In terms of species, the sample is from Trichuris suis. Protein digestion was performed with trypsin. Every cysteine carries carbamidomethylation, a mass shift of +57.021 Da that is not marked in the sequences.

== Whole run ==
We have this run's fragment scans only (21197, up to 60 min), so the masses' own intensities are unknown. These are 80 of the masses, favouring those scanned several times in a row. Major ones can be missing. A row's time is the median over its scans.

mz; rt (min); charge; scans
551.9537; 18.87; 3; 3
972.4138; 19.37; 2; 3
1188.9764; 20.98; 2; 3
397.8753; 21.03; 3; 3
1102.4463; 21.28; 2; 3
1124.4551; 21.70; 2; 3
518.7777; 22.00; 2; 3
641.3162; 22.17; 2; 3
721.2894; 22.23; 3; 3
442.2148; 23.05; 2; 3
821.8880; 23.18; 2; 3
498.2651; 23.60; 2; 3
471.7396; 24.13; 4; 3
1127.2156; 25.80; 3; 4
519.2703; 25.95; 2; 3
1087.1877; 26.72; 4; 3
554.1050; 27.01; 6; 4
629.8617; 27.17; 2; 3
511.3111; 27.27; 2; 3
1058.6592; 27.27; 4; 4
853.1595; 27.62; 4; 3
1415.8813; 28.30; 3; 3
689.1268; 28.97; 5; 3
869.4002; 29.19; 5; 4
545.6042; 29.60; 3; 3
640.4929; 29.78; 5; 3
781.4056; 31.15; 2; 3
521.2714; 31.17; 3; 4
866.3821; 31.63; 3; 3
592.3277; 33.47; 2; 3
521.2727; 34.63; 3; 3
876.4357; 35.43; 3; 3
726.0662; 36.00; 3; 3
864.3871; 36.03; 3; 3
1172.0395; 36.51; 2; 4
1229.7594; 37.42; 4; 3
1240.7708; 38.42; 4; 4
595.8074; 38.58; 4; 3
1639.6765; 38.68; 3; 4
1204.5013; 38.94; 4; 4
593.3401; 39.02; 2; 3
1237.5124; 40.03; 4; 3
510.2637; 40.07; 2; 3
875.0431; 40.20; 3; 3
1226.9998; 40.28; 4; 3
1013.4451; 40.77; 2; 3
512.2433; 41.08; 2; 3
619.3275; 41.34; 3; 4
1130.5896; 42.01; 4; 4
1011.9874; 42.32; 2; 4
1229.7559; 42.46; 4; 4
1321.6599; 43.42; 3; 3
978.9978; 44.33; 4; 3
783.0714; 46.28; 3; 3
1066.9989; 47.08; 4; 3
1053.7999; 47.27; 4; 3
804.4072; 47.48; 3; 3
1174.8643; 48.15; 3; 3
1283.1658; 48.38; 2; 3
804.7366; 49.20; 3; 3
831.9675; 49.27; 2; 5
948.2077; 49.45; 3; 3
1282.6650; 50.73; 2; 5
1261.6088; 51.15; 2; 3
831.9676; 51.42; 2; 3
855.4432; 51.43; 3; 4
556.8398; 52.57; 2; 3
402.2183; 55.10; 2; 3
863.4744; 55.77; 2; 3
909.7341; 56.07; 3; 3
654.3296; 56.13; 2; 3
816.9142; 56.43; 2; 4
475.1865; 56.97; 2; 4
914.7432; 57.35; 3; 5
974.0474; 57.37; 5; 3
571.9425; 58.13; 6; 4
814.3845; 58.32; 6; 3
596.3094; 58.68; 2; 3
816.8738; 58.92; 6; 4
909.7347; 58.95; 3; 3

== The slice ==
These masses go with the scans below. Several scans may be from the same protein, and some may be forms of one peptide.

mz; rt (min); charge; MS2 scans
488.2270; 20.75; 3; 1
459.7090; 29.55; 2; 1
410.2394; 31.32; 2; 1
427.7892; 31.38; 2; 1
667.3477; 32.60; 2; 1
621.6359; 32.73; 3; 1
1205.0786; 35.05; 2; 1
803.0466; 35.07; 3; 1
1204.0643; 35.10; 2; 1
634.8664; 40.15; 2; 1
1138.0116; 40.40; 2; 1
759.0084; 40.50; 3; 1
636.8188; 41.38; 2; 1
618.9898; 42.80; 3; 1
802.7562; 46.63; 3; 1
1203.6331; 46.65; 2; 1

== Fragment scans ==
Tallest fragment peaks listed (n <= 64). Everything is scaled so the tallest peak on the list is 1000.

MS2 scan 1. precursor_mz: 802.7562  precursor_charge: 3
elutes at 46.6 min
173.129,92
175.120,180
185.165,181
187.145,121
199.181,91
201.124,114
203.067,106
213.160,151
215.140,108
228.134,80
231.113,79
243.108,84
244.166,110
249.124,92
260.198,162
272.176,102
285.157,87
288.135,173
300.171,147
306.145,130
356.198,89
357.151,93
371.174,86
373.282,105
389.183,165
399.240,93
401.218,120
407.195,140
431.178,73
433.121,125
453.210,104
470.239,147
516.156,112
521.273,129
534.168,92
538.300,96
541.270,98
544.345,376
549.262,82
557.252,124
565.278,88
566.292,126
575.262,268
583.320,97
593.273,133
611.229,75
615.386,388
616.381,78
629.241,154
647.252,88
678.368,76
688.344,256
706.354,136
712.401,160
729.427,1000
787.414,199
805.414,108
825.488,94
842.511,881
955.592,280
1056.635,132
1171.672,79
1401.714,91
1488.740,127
Matched peaks:
173.129	LS-28 internal
185.165	LV-28 internal
187.145	y3^2
201.124	LS internal
203.067	SD internal
213.160	LV internal
215.140	TL internal
228.134	LN internal
231.113	FT-18 internal
243.108	NAG internal
244.166	y4^2
249.124	FT internal
260.198	y2
272.176	WL-28 internal
285.157	GNL internal
288.135	b3-18
300.171	WL internal
306.145	b3
357.151	NAGN internal
373.282	y3
389.183	b4-18
399.240	WLV internal
401.218	TWL internal
407.195	b4
431.178	LSDD internal
433.121	SDDD internal
544.345	y5
565.278	a5
575.262	b5-18
593.273	b5
615.386	y6
688.344	b6-18
706.354	b6
712.401	y7-17
729.427	y7
787.414	b7-18
805.414	b7
825.488	y8-17
842.511	y8
955.592	y9
1056.635	y10
1171.672	y11
1401.714	y13
1488.740	y14
Sequences that fit:
1. SAFTWLVLSDDDTLLNAGNLLK	0.99
From: Fringe-like glycosyltransferase domain-containing protein (M513_05571, A0A085M8V9)

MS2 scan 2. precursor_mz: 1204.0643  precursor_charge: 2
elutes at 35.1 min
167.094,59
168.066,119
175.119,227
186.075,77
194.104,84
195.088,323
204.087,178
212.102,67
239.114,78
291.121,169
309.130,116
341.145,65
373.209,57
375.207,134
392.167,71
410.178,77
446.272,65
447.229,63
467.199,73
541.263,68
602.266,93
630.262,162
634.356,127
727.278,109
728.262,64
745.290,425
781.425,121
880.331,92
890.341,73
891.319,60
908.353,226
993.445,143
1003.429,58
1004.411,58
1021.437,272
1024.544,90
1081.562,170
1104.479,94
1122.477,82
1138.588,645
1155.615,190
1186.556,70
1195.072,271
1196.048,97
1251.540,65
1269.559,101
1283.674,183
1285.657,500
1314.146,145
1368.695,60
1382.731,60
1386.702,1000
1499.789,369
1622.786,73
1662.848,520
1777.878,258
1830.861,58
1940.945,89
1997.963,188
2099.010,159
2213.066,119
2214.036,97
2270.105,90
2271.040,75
Matched peaks:
167.094	a2
175.119	y1
195.088	b2
291.121	b3-18
309.130	b3
373.209	TSAI internal
392.167	b4-18
410.178	b4
446.272	y4
467.199	b5
602.266	a6
630.262	b6
634.356	y6
727.278	b7-18
728.262	b7-17
745.290	b7
781.425	y7
890.341	b8-18
891.319	b8-17
908.353	b8
993.445	a9
1003.429	b9-18
1004.411	b9-17
1021.437	b9
1024.544	y10
1081.562	y11
1104.479	b10-18
1122.477	b10
1138.588	y12
1195.072	p-18^2
1251.540	b11-18
1269.559	b11
1285.657	y13
1368.695	y14-18
1386.702	y14
1499.789	y15
1662.848	y16
1777.878	y17
1940.945	y18
1997.963	y19
2099.010	y20
2213.066	y21
Sequences that fit:
1. HGNTGYDYITFGGGSVFSTSAIR	0.99
From: Fringe-like glycosyltransferase domain-containing protein (M513_05571, A0A085M8V9)

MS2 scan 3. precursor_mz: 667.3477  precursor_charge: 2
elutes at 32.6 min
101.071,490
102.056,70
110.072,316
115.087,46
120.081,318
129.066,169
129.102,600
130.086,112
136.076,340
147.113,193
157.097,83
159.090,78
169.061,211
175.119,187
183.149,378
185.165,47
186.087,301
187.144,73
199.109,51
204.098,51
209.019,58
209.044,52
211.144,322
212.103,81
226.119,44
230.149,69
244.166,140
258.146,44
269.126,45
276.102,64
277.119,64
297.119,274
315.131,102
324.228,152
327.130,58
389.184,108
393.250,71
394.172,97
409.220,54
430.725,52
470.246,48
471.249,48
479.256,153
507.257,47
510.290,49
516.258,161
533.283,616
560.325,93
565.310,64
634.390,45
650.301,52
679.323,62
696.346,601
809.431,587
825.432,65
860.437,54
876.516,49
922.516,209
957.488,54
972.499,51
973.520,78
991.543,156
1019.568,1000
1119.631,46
Matched peaks:
101.071	imm(Q)
102.056	a1
120.081	imm(F)
136.076	imm(Y)
169.061	b2-18
175.119	y1
183.149	PL-28 internal
186.087	GQ internal
211.144	PL internal
212.103	PN internal
226.119	QP internal
297.119	b3-18
315.131	b3
324.228	PLL internal
394.172	b4-18
507.257	b5-18
510.290	y8^2
516.258	y4-17
533.283	y4
679.323	y5-17
696.346	y5
809.431	y6
922.516	y7
1019.568	y8
Sequences that fit:
1. EGQPLLYPNFR	0.99
From: Fringe-like glycosyltransferase domain-containing protein (M513_05571, A0A085M8V9)
Probable second peptide in the scan: ITKDELLQFVK (2+), giving y1 147.113, y3 393.250, y5 634.390, y7 876.516, y8 991.543

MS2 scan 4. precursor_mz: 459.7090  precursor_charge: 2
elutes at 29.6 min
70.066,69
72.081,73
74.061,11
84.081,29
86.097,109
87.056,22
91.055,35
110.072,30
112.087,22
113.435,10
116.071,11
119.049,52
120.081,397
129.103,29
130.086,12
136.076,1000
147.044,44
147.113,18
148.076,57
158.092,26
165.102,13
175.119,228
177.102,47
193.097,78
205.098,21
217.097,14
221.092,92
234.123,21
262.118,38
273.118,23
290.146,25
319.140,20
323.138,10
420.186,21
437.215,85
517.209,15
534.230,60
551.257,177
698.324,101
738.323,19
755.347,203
Matched peaks:
87.056	imm(N)
112.087	imm(R-17)
120.081	imm(F)
136.076	imm(Y)
158.092	y1-17
175.119	y1
177.102	GF-28 internal
193.097	a2
205.098	GF internal
221.092	b2
234.123	FN-28 internal
262.118	FN internal
273.118	y2-17
290.146	y2
319.140	GFN internal
420.186	y3-17
437.215	y3
534.230	y4-17
551.257	y4
698.324	y5
738.323	y6-17
755.347	y6
Sequences that fit:
1. YGFNFDR	0.99
From: Fringe-like glycosyltransferase domain-containing protein (M513_05571, A0A085M8V9)

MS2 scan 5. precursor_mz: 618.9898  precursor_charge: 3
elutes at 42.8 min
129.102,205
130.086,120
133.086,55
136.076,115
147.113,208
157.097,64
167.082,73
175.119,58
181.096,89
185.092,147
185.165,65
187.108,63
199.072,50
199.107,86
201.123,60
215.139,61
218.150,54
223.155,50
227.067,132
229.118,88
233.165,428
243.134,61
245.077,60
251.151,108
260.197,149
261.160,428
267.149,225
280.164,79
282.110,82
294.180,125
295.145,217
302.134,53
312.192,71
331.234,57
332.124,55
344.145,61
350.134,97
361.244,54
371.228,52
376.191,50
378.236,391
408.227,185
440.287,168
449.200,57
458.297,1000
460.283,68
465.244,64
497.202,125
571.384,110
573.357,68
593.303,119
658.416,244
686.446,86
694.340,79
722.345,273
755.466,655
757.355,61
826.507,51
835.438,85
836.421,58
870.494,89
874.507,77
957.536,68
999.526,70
Matched peaks:
129.102	y1-18
130.086	y1-17
147.113	y1
157.097	PS-28 internal
167.082	PS-18 internal
181.096	PT-18 internal
185.092	PS internal
199.107	PT internal
201.123	SI internal
215.139	TI internal
227.067	ED-18 internal
229.118	VE internal
233.165	a2
245.077	ED internal
260.197	y2
261.160	b2
267.149	FF-28 internal
294.180	IPT-18 internal
295.145	FF internal
302.134	SDV internal
312.192	IPT internal
332.124	FSD-18 internal
344.145	DVE internal
350.134	FSD internal
361.244	y3
378.236	y7^2
408.227	b3
440.287	y4-18
449.200	FSDV internal
458.297	y4
497.202	FFSD internal
571.384	y5
658.416	y6
755.466	y7
757.355	b6
870.494	y8
Sequences that fit:
1. LFFFSDVEDPSIPTIK	0.99
From: Fringe-like glycosyltransferase domain-containing protein (M513_05571, A0A085M8V9)

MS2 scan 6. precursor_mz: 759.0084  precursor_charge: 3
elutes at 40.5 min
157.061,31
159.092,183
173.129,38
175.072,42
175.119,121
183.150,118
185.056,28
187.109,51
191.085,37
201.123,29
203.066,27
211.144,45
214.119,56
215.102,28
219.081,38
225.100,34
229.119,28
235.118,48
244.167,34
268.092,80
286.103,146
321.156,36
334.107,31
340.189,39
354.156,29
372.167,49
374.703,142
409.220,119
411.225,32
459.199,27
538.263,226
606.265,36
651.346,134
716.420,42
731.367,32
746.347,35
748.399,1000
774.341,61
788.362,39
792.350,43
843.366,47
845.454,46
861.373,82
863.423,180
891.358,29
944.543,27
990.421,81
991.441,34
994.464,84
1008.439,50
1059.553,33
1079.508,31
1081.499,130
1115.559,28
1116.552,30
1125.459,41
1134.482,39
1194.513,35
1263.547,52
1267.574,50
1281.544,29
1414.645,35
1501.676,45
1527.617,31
Matched peaks:
159.092	imm(W)
173.129	TV-28 internal
175.072	a2
175.119	y1
183.150	PI-28 internal
185.056	b2-18
187.109	VS internal
191.085	SM-28 internal
201.123	TV internal
203.066	b2
211.144	PI internal
219.081	SM internal
225.100	HS internal
286.103	b3-18
321.156	y2-17
334.107	SMD internal
340.189	PIE internal
354.156	SFH-18 internal
372.167	SFH internal
374.703	y6^2
409.220	y3
411.225	PIEA internal
459.199	SFHS internal
538.263	y4
651.346	y5
731.367	y6-17
746.347	a7
748.399	y6
774.341	b7
843.366	b8-18
861.373	b8
863.423	y7
990.421	b9-18
994.464	y8
1008.439	b9
1081.499	y9
1194.513	b10
1263.547	b11-18
1267.574	y10
1281.544	b11
1414.645	y11
1501.676	y12
1527.617	b13
Sequences that fit:
1. DSTVSFHSFWSMDPIEAYR	0.99
From: Fringe-like glycosyltransferase domain-containing protein (M513_05571, A0A085M8V9)

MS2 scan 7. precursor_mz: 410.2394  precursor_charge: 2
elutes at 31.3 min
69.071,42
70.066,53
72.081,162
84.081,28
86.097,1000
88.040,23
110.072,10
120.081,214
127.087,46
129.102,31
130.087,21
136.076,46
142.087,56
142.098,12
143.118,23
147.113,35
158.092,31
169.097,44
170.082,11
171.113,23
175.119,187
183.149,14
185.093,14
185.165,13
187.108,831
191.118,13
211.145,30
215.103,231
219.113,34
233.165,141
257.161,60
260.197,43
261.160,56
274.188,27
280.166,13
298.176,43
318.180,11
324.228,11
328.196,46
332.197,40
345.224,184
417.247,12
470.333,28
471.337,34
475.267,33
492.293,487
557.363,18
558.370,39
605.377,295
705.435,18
Matched peaks:
72.081	imm(V)
86.097	imm(L/I)
88.040	a1
120.081	imm(F)
143.118	AV-28 internal
158.092	y1-17
171.113	AV internal
175.119	y1
187.108	a2
191.118	FA-28 internal
215.103	b2
219.113	FA internal
233.165	IF-28 internal
257.161	y2-17
261.160	IF internal
274.188	y2
318.180	FAV internal
328.196	y3-17
332.197	IFA internal
345.224	y3
475.267	y4-17
492.293	y4
605.377	y5
Sequences that fit:
1. DVIFAVR	0.99
From: Fringe-like glycosyltransferase domain-containing protein (M513_05571, A0A085M8V9)

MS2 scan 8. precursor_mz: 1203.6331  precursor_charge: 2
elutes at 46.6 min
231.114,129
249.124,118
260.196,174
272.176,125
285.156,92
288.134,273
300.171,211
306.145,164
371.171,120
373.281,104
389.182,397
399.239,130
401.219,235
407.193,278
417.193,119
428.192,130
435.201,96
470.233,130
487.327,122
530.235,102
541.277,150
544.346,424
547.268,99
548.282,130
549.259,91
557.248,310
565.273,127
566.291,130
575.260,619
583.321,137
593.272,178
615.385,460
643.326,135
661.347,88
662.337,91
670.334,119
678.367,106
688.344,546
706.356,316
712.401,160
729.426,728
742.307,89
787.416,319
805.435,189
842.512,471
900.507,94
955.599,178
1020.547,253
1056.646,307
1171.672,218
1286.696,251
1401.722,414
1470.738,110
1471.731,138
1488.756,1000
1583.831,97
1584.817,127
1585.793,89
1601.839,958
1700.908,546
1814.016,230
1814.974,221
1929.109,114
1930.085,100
Same neutral mass as scan 1, at another charge and at about the same time. Recurring here: that scan's y6, y7, y8, y9, y10, y11, y13 and y14.
Matched peaks:
231.114	FT-18 internal
249.124	FT internal
260.196	y2
272.176	WL-28 internal
285.156	GNL internal
288.134	b3-18
300.171	WL internal
306.145	b3
373.281	y3
389.182	b4-18
399.239	WLV internal
401.219	TWL internal
407.193	b4
417.193	FTW-18 internal
435.201	FTW internal
487.327	y4
544.346	y5
565.273	a5
575.260	b5-18
593.272	b5
615.385	y6
688.344	b6-18
706.356	b6
712.401	y7-17
729.426	y7
787.416	b7-18
842.512	y8
900.507	b8-18
955.599	y9
1056.646	y10
1171.672	y11
1286.696	y12
1401.722	y13
1470.738	y14-18
1471.731	y14-17
1488.756	y14
1583.831	y15-18
1584.817	y15-17
1601.839	y15
1700.908	y16
Sequences that fit:
1. SAFTWLVLSDDDTLLNAGNLLK	0.99
From: Fringe-like glycosyltransferase domain-containing protein (M513_05571, A0A085M8V9)

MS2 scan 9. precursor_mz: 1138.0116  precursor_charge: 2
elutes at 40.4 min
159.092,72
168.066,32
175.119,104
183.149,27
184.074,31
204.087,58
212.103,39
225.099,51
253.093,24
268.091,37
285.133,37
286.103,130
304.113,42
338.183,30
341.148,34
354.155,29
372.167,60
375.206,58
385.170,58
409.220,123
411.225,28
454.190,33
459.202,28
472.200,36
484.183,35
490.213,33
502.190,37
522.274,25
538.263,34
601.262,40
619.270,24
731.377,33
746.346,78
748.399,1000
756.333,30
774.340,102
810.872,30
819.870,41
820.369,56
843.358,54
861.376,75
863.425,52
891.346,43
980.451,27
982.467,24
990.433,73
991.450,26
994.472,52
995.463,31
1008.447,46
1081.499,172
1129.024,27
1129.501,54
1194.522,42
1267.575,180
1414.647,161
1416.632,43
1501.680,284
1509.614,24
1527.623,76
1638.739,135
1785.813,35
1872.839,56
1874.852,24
Same neutral mass as scan 6, in a different charge state and at about the same time. The peaks in common include scan 6's y4, y6, y7, y8, y9, y10, y11 and y12.
Matched peaks:
159.092	imm(W)
175.119	y1
225.099	HS internal
285.133	FH internal
286.103	b3-18
304.113	b3
338.183	y2
354.155	SFH-18 internal
372.167	SFH internal
385.170	b4-18
409.220	y3
411.225	PIEA internal
459.202	SFHS internal
472.200	b5-18
490.213	b5
538.263	y4
619.270	b6-18
731.377	y6-17
746.346	a7
748.399	y6
756.333	b7-18
774.340	b7
810.872	y13-18^2
819.870	y13^2
820.369	y13^2 iso1
843.358	b8-18
861.376	b8
863.425	y7
980.451	a9
990.433	b9-18
994.472	y8
1008.447	b9
1081.499	y9
1129.501	p-17^2
1194.522	b10
1267.575	y10
1414.647	y11
1501.680	y12
1509.614	b13-18
1527.623	b13
1638.739	y13
1785.813	y14
1872.839	y15
Sequences that fit:
1. DSTVSFHSFWSMDPIEAYR	0.99
From: Fringe-like glycosyltransferase domain-containing protein (M513_05571, A0A085M8V9)

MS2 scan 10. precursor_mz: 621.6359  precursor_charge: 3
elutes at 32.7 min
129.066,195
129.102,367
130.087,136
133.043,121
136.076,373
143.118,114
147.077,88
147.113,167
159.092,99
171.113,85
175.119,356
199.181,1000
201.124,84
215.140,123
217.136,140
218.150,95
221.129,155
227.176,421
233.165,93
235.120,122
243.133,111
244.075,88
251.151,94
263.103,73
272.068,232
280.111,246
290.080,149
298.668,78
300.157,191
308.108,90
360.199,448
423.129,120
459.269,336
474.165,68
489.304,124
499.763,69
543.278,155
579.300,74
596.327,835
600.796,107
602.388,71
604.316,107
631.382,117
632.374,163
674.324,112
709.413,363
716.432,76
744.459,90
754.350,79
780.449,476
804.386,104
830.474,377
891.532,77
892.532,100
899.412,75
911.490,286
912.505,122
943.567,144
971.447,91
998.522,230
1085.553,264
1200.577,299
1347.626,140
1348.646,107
Matched peaks:
133.043	imm(C(cam))
175.119	y1
199.181	a2
215.140	LE-28 internal
227.176	b2
243.133	LE internal
251.151	IH internal
263.103	FD internal
280.111	CF-28 internal
290.080	EC internal
298.668	y5^2
308.108	CF internal
360.199	y3
459.269	y4
499.763	y9^2
543.278	y10^2
579.300	y5-17
596.327	y5
600.796	y11^2
674.324	y12^2
709.413	y6
754.350	y13^2
780.449	y7
911.490	y8
998.522	y9
1085.553	y10
1200.577	y11
Sequences that fit:
1. LLECFDSSMAIHVGQR	0.99
From: Fringe-like glycosyltransferase domain-containing protein (M513_05571, A0A085M8V9)
Probable second peptide in the scan: ADLINNLGTIAK (2+), giving y1 147.113, y2 218.150, b3 300.157, y5 489.304, y6 602.388, y7 716.432, y8 830.474

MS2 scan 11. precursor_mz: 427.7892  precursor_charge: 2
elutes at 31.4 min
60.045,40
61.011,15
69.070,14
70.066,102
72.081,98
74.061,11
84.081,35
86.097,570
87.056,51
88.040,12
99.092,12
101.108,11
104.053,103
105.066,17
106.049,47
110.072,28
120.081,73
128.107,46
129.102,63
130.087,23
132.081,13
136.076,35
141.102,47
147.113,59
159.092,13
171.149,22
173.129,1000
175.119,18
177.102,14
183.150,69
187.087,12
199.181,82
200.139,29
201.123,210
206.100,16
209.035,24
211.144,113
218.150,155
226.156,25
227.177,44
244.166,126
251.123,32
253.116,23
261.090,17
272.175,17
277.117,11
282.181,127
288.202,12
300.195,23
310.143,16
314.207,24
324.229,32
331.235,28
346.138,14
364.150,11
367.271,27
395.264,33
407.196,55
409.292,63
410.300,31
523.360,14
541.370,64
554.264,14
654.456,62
Matched peaks:
60.045	a1
70.066	imm(P)
84.081	imm(K-17)
86.097	imm(L/I)
101.108	imm(K)
129.102	y1-18
130.087	y1-17
147.113	y1
173.129	a2
183.150	IP-28 internal
199.181	II-28 internal
200.139	y2-18
201.123	b2
211.144	IP internal
218.150	y2
227.177	II internal
282.181	PLA internal
314.207	b3
324.229	IIP internal
331.235	y3
395.264	IPLA internal
541.370	y5
654.456	y6
Sequences that fit:
1. SIIIPLAK	0.95
From: Fringe-like glycosyltransferase domain-containing protein (M513_05571, A0A085M8V9)

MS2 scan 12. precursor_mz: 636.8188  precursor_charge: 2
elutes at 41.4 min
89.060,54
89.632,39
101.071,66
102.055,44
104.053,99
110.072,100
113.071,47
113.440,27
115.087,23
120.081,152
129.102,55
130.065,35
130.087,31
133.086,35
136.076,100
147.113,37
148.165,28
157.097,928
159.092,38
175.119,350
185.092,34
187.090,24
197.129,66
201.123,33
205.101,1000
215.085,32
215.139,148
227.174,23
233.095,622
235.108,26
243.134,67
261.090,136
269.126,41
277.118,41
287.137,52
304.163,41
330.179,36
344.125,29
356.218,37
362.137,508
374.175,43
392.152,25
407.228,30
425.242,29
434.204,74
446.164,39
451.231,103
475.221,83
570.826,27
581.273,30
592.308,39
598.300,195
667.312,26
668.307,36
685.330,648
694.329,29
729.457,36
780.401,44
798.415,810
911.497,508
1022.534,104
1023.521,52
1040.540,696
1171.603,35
Matched peaks:
102.055	imm(E)
104.053	imm(M)
120.081	imm(F)
175.119	y1
201.123	LS internal
205.101	a2
215.085	b2-18
215.139	EI-28 internal
227.174	IL internal
233.095	b2
235.108	SF internal
243.134	EI internal
261.090	ME internal
277.118	FE internal
287.137	y2-17
304.163	y2
344.125	b3-18
356.218	EIL internal
362.137	b3
374.175	MEI internal
434.204	y3-17
451.231	y3
475.221	b4
581.273	y4-17
598.300	y4
667.312	y5-18
668.307	y5-17
685.330	y5
780.401	y6-18
798.415	y6
911.497	y7
1022.534	y8-18
1023.521	y8-17
1040.540	y8
Sequences that fit:
1. TMEILSFFER	0.99
From: Fringe-like glycosyltransferase domain-containing protein (M513_05571, A0A085M8V9)

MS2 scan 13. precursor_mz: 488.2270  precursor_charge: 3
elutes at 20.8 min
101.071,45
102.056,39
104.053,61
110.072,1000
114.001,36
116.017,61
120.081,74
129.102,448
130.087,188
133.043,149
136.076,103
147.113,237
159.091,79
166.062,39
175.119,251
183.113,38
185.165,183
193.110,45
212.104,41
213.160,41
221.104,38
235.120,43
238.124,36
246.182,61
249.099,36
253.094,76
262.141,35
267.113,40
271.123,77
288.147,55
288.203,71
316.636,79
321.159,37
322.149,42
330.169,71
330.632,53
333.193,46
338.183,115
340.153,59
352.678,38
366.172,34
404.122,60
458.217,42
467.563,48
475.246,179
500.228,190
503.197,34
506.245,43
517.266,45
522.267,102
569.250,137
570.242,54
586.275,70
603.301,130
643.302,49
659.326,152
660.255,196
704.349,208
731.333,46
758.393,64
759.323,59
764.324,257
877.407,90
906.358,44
Matched peaks:
101.071	imm(Q)
104.053	imm(M)
110.072	imm(H)
133.043	imm(C(cam))
136.076	imm(Y)
175.119	y1
238.124	y3^2
271.123	b2-17
288.147	b2
321.159	y2-17
330.632	b5^2
338.183	y2
352.678	y5^2
458.217	y3-17
475.246	y3
500.228	b4
586.275	y4-17
603.301	y4
660.255	b5
704.349	y5
731.333	a6
759.323	b6
Sequences that fit:
1. MRPDCVTQHYR	0.99
From: Fringe-like glycosyltransferase domain-containing protein (M513_05571, A0A085M8V9)

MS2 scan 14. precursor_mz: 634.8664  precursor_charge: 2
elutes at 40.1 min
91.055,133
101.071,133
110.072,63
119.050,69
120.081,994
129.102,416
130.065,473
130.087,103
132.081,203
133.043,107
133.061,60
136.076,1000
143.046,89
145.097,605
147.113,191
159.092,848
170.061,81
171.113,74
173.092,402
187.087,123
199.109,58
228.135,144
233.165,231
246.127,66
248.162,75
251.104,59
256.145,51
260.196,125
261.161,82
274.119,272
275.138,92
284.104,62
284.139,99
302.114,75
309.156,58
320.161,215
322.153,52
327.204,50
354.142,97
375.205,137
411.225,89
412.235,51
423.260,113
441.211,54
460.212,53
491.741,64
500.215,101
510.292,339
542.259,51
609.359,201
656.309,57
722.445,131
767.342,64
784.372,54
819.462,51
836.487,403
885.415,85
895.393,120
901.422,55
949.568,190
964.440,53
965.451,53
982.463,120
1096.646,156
Matched peaks:
120.081	imm(F)
129.102	y1-18
130.087	y1-17
136.076	imm(Y)
145.097	a2
147.113	y1
173.092	b2
228.135	LN internal
233.165	FL-28 internal
251.104	SY internal
260.196	y2
261.161	FL internal
320.161	b3
327.204	NLV internal
375.205	FLN internal
423.260	y3
510.292	y4
609.359	y5
722.445	y6
819.462	y7-17
836.487	y7
949.568	y8
1096.646	y9
Sequences that fit:
1. TAFLNLVSYLK	0.99
From: Fringe-like glycosyltransferase domain-containing protein (M513_05571, A0A085M8V9)
Probable second peptide in the scan: DWKPWTDCLWYPTQNMYTK (4+), giving y2 248.162, b2 302.114, y3 411.225, y5 656.309, y7 885.415, y8 982.463

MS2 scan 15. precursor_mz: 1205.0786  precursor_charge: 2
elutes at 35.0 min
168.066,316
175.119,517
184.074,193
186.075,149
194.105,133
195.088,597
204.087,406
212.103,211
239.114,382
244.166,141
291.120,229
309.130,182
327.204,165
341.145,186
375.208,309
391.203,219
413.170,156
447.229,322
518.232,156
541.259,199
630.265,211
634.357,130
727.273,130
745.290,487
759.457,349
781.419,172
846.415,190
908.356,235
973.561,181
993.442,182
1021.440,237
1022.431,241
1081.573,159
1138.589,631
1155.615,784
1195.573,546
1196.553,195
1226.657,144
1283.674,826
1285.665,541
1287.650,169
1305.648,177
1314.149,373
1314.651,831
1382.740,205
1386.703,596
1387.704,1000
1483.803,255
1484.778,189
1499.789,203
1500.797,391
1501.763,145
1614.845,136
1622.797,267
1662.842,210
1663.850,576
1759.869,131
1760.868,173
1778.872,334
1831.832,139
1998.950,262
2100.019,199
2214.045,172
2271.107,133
Matched peaks:
175.119	y1
195.088	b2
291.120	b3-18
309.130	b3
630.265	b6
634.357	y6
745.290	b7
781.419	y7
908.356	b8
993.442	a9
1021.440	b9
1081.573	y11
1138.589	y12
1285.665	y13
1386.703	y14
1387.704	y14 iso1
1499.789	y15
1500.797	y15 iso1
1662.842	y16
1663.850	y16 iso1
1759.869	y17-18
1760.868	y17-17
Sequences that fit:
1. HGNTGYDYITFGGGSVFSTSAIR as its M+2 isotope	0.99
From: Fringe-like glycosyltransferase domain-containing protein (M513_05571, A0A085M8V9)

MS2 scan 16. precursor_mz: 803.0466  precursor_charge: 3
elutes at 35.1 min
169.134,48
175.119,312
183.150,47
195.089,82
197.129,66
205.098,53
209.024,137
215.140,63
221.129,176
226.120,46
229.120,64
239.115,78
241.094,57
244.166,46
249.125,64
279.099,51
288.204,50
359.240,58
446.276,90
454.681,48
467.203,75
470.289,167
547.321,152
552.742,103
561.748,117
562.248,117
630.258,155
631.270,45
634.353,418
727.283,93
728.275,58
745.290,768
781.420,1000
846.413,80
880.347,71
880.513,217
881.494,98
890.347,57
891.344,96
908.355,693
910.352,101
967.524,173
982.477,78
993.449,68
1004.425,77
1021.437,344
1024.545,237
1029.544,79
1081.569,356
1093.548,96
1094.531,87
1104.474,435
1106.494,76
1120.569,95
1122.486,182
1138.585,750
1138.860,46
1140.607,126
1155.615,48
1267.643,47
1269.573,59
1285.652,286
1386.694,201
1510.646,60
The same neutral mass as scan 2, at another charge and at about the same time. The peaks in common include scan 2's y4, y6, y7, y10, y11, y12, y13 and y14.
Matched peaks:
175.119	y1
195.089	b2
197.129	IT-18 internal
205.098	FG internal
215.140	IT internal
221.129	TF-28 internal
249.125	TF internal
279.099	YD internal
288.204	y2
359.240	y3
446.276	y4
454.681	b8^2
467.203	b5
547.321	y5
552.742	b10-18^2
561.748	b10^2
562.248	b10^2 iso1
630.258	b6
634.353	y6
727.283	b7-18
745.290	b7
781.420	y7
890.347	b8-18
908.355	b8
967.524	y9
993.449	a9
1004.425	b9-17
1021.437	b9
1024.545	y10
1081.569	y11
1104.474	b10-18
1120.569	y12-18
1122.486	b10
1138.585	y12
1267.643	y13-18
1285.652	y13
1386.694	y14
Sequences that fit:
1. HGNTGYDYITFGGGSVFSTSAIR	0.99
From: Fringe-like glycosyltransferase domain-containing protein (M513_05571, A0A085M8V9)

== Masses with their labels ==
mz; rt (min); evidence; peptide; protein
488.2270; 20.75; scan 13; MRPDCVTQHYR; Fringe-like glycosyltransferase domain-containing protein (A0A085M8V9)
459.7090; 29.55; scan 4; YGFNFDR; Fringe-like glycosyltransferase domain-containing protein (A0A085M8V9)
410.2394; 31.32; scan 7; DVIFAVR; Fringe-like glycosyltransferase domain-containing protein (A0A085M8V9)
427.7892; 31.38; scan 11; SIIIPLAK; Fringe-like glycosyltransferase domain-containing protein (A0A085M8V9)
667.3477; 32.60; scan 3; EGQPLLYPNFR; Fringe-like glycosyltransferase domain-containing protein (A0A085M8V9)
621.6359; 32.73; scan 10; LLECFDSSMAIHVGQR; Fringe-like glycosyltransferase domain-containing protein (A0A085M8V9)
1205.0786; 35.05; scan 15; HGNTGYDYITFGGGSVFSTSAIR as its M+2 isotope; Fringe-like glycosyltransferase domain-containing protein (A0A085M8V9)
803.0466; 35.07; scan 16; HGNTGYDYITFGGGSVFSTSAIR; Fringe-like glycosyltransferase domain-containing protein (A0A085M8V9)
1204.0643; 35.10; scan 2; HGNTGYDYITFGGGSVFSTSAIR; Fringe-like glycosyltransferase domain-containing protein (A0A085M8V9)
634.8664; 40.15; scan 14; TAFLNLVSYLK; Fringe-like glycosyltransferase domain-containing protein (A0A085M8V9)
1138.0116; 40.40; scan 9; DSTVSFHSFWSMDPIEAYR; Fringe-like glycosyltransferase domain-containing protein (A0A085M8V9)
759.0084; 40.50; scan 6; DSTVSFHSFWSMDPIEAYR; Fringe-like glycosyltransferase domain-containing protein (A0A085M8V9)
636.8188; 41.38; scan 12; TMEILSFFER; Fringe-like glycosyltransferase domain-containing protein (A0A085M8V9)
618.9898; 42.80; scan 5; LFFFSDVEDPSIPTIK; Fringe-like glycosyltransferase domain-containing protein (A0A085M8V9)
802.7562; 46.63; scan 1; SAFTWLVLSDDDTLLNAGNLLK; Fringe-like glycosyltransferase domain-containing protein (A0A085M8V9)
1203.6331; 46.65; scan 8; SAFTWLVLSDDDTLLNAGNLLK; Fringe-like glycosyltransferase domain-containing protein (A0A085M8V9)

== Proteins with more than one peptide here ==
- Scans 1, 2, 3, 4, 5, 6, 7, 8, 9, 10, 11, 12, 13, 14, 15 and 16: 12 peptides of Fringe-like glycosyltransferase domain-containing protein (M513_05571, A0A085M8V9). These scans cover residues 517-527, 535-545, 584-594, 608-614, 639-654, 668-677, 683-750, 802-820 and 843-850 of its 861 residues.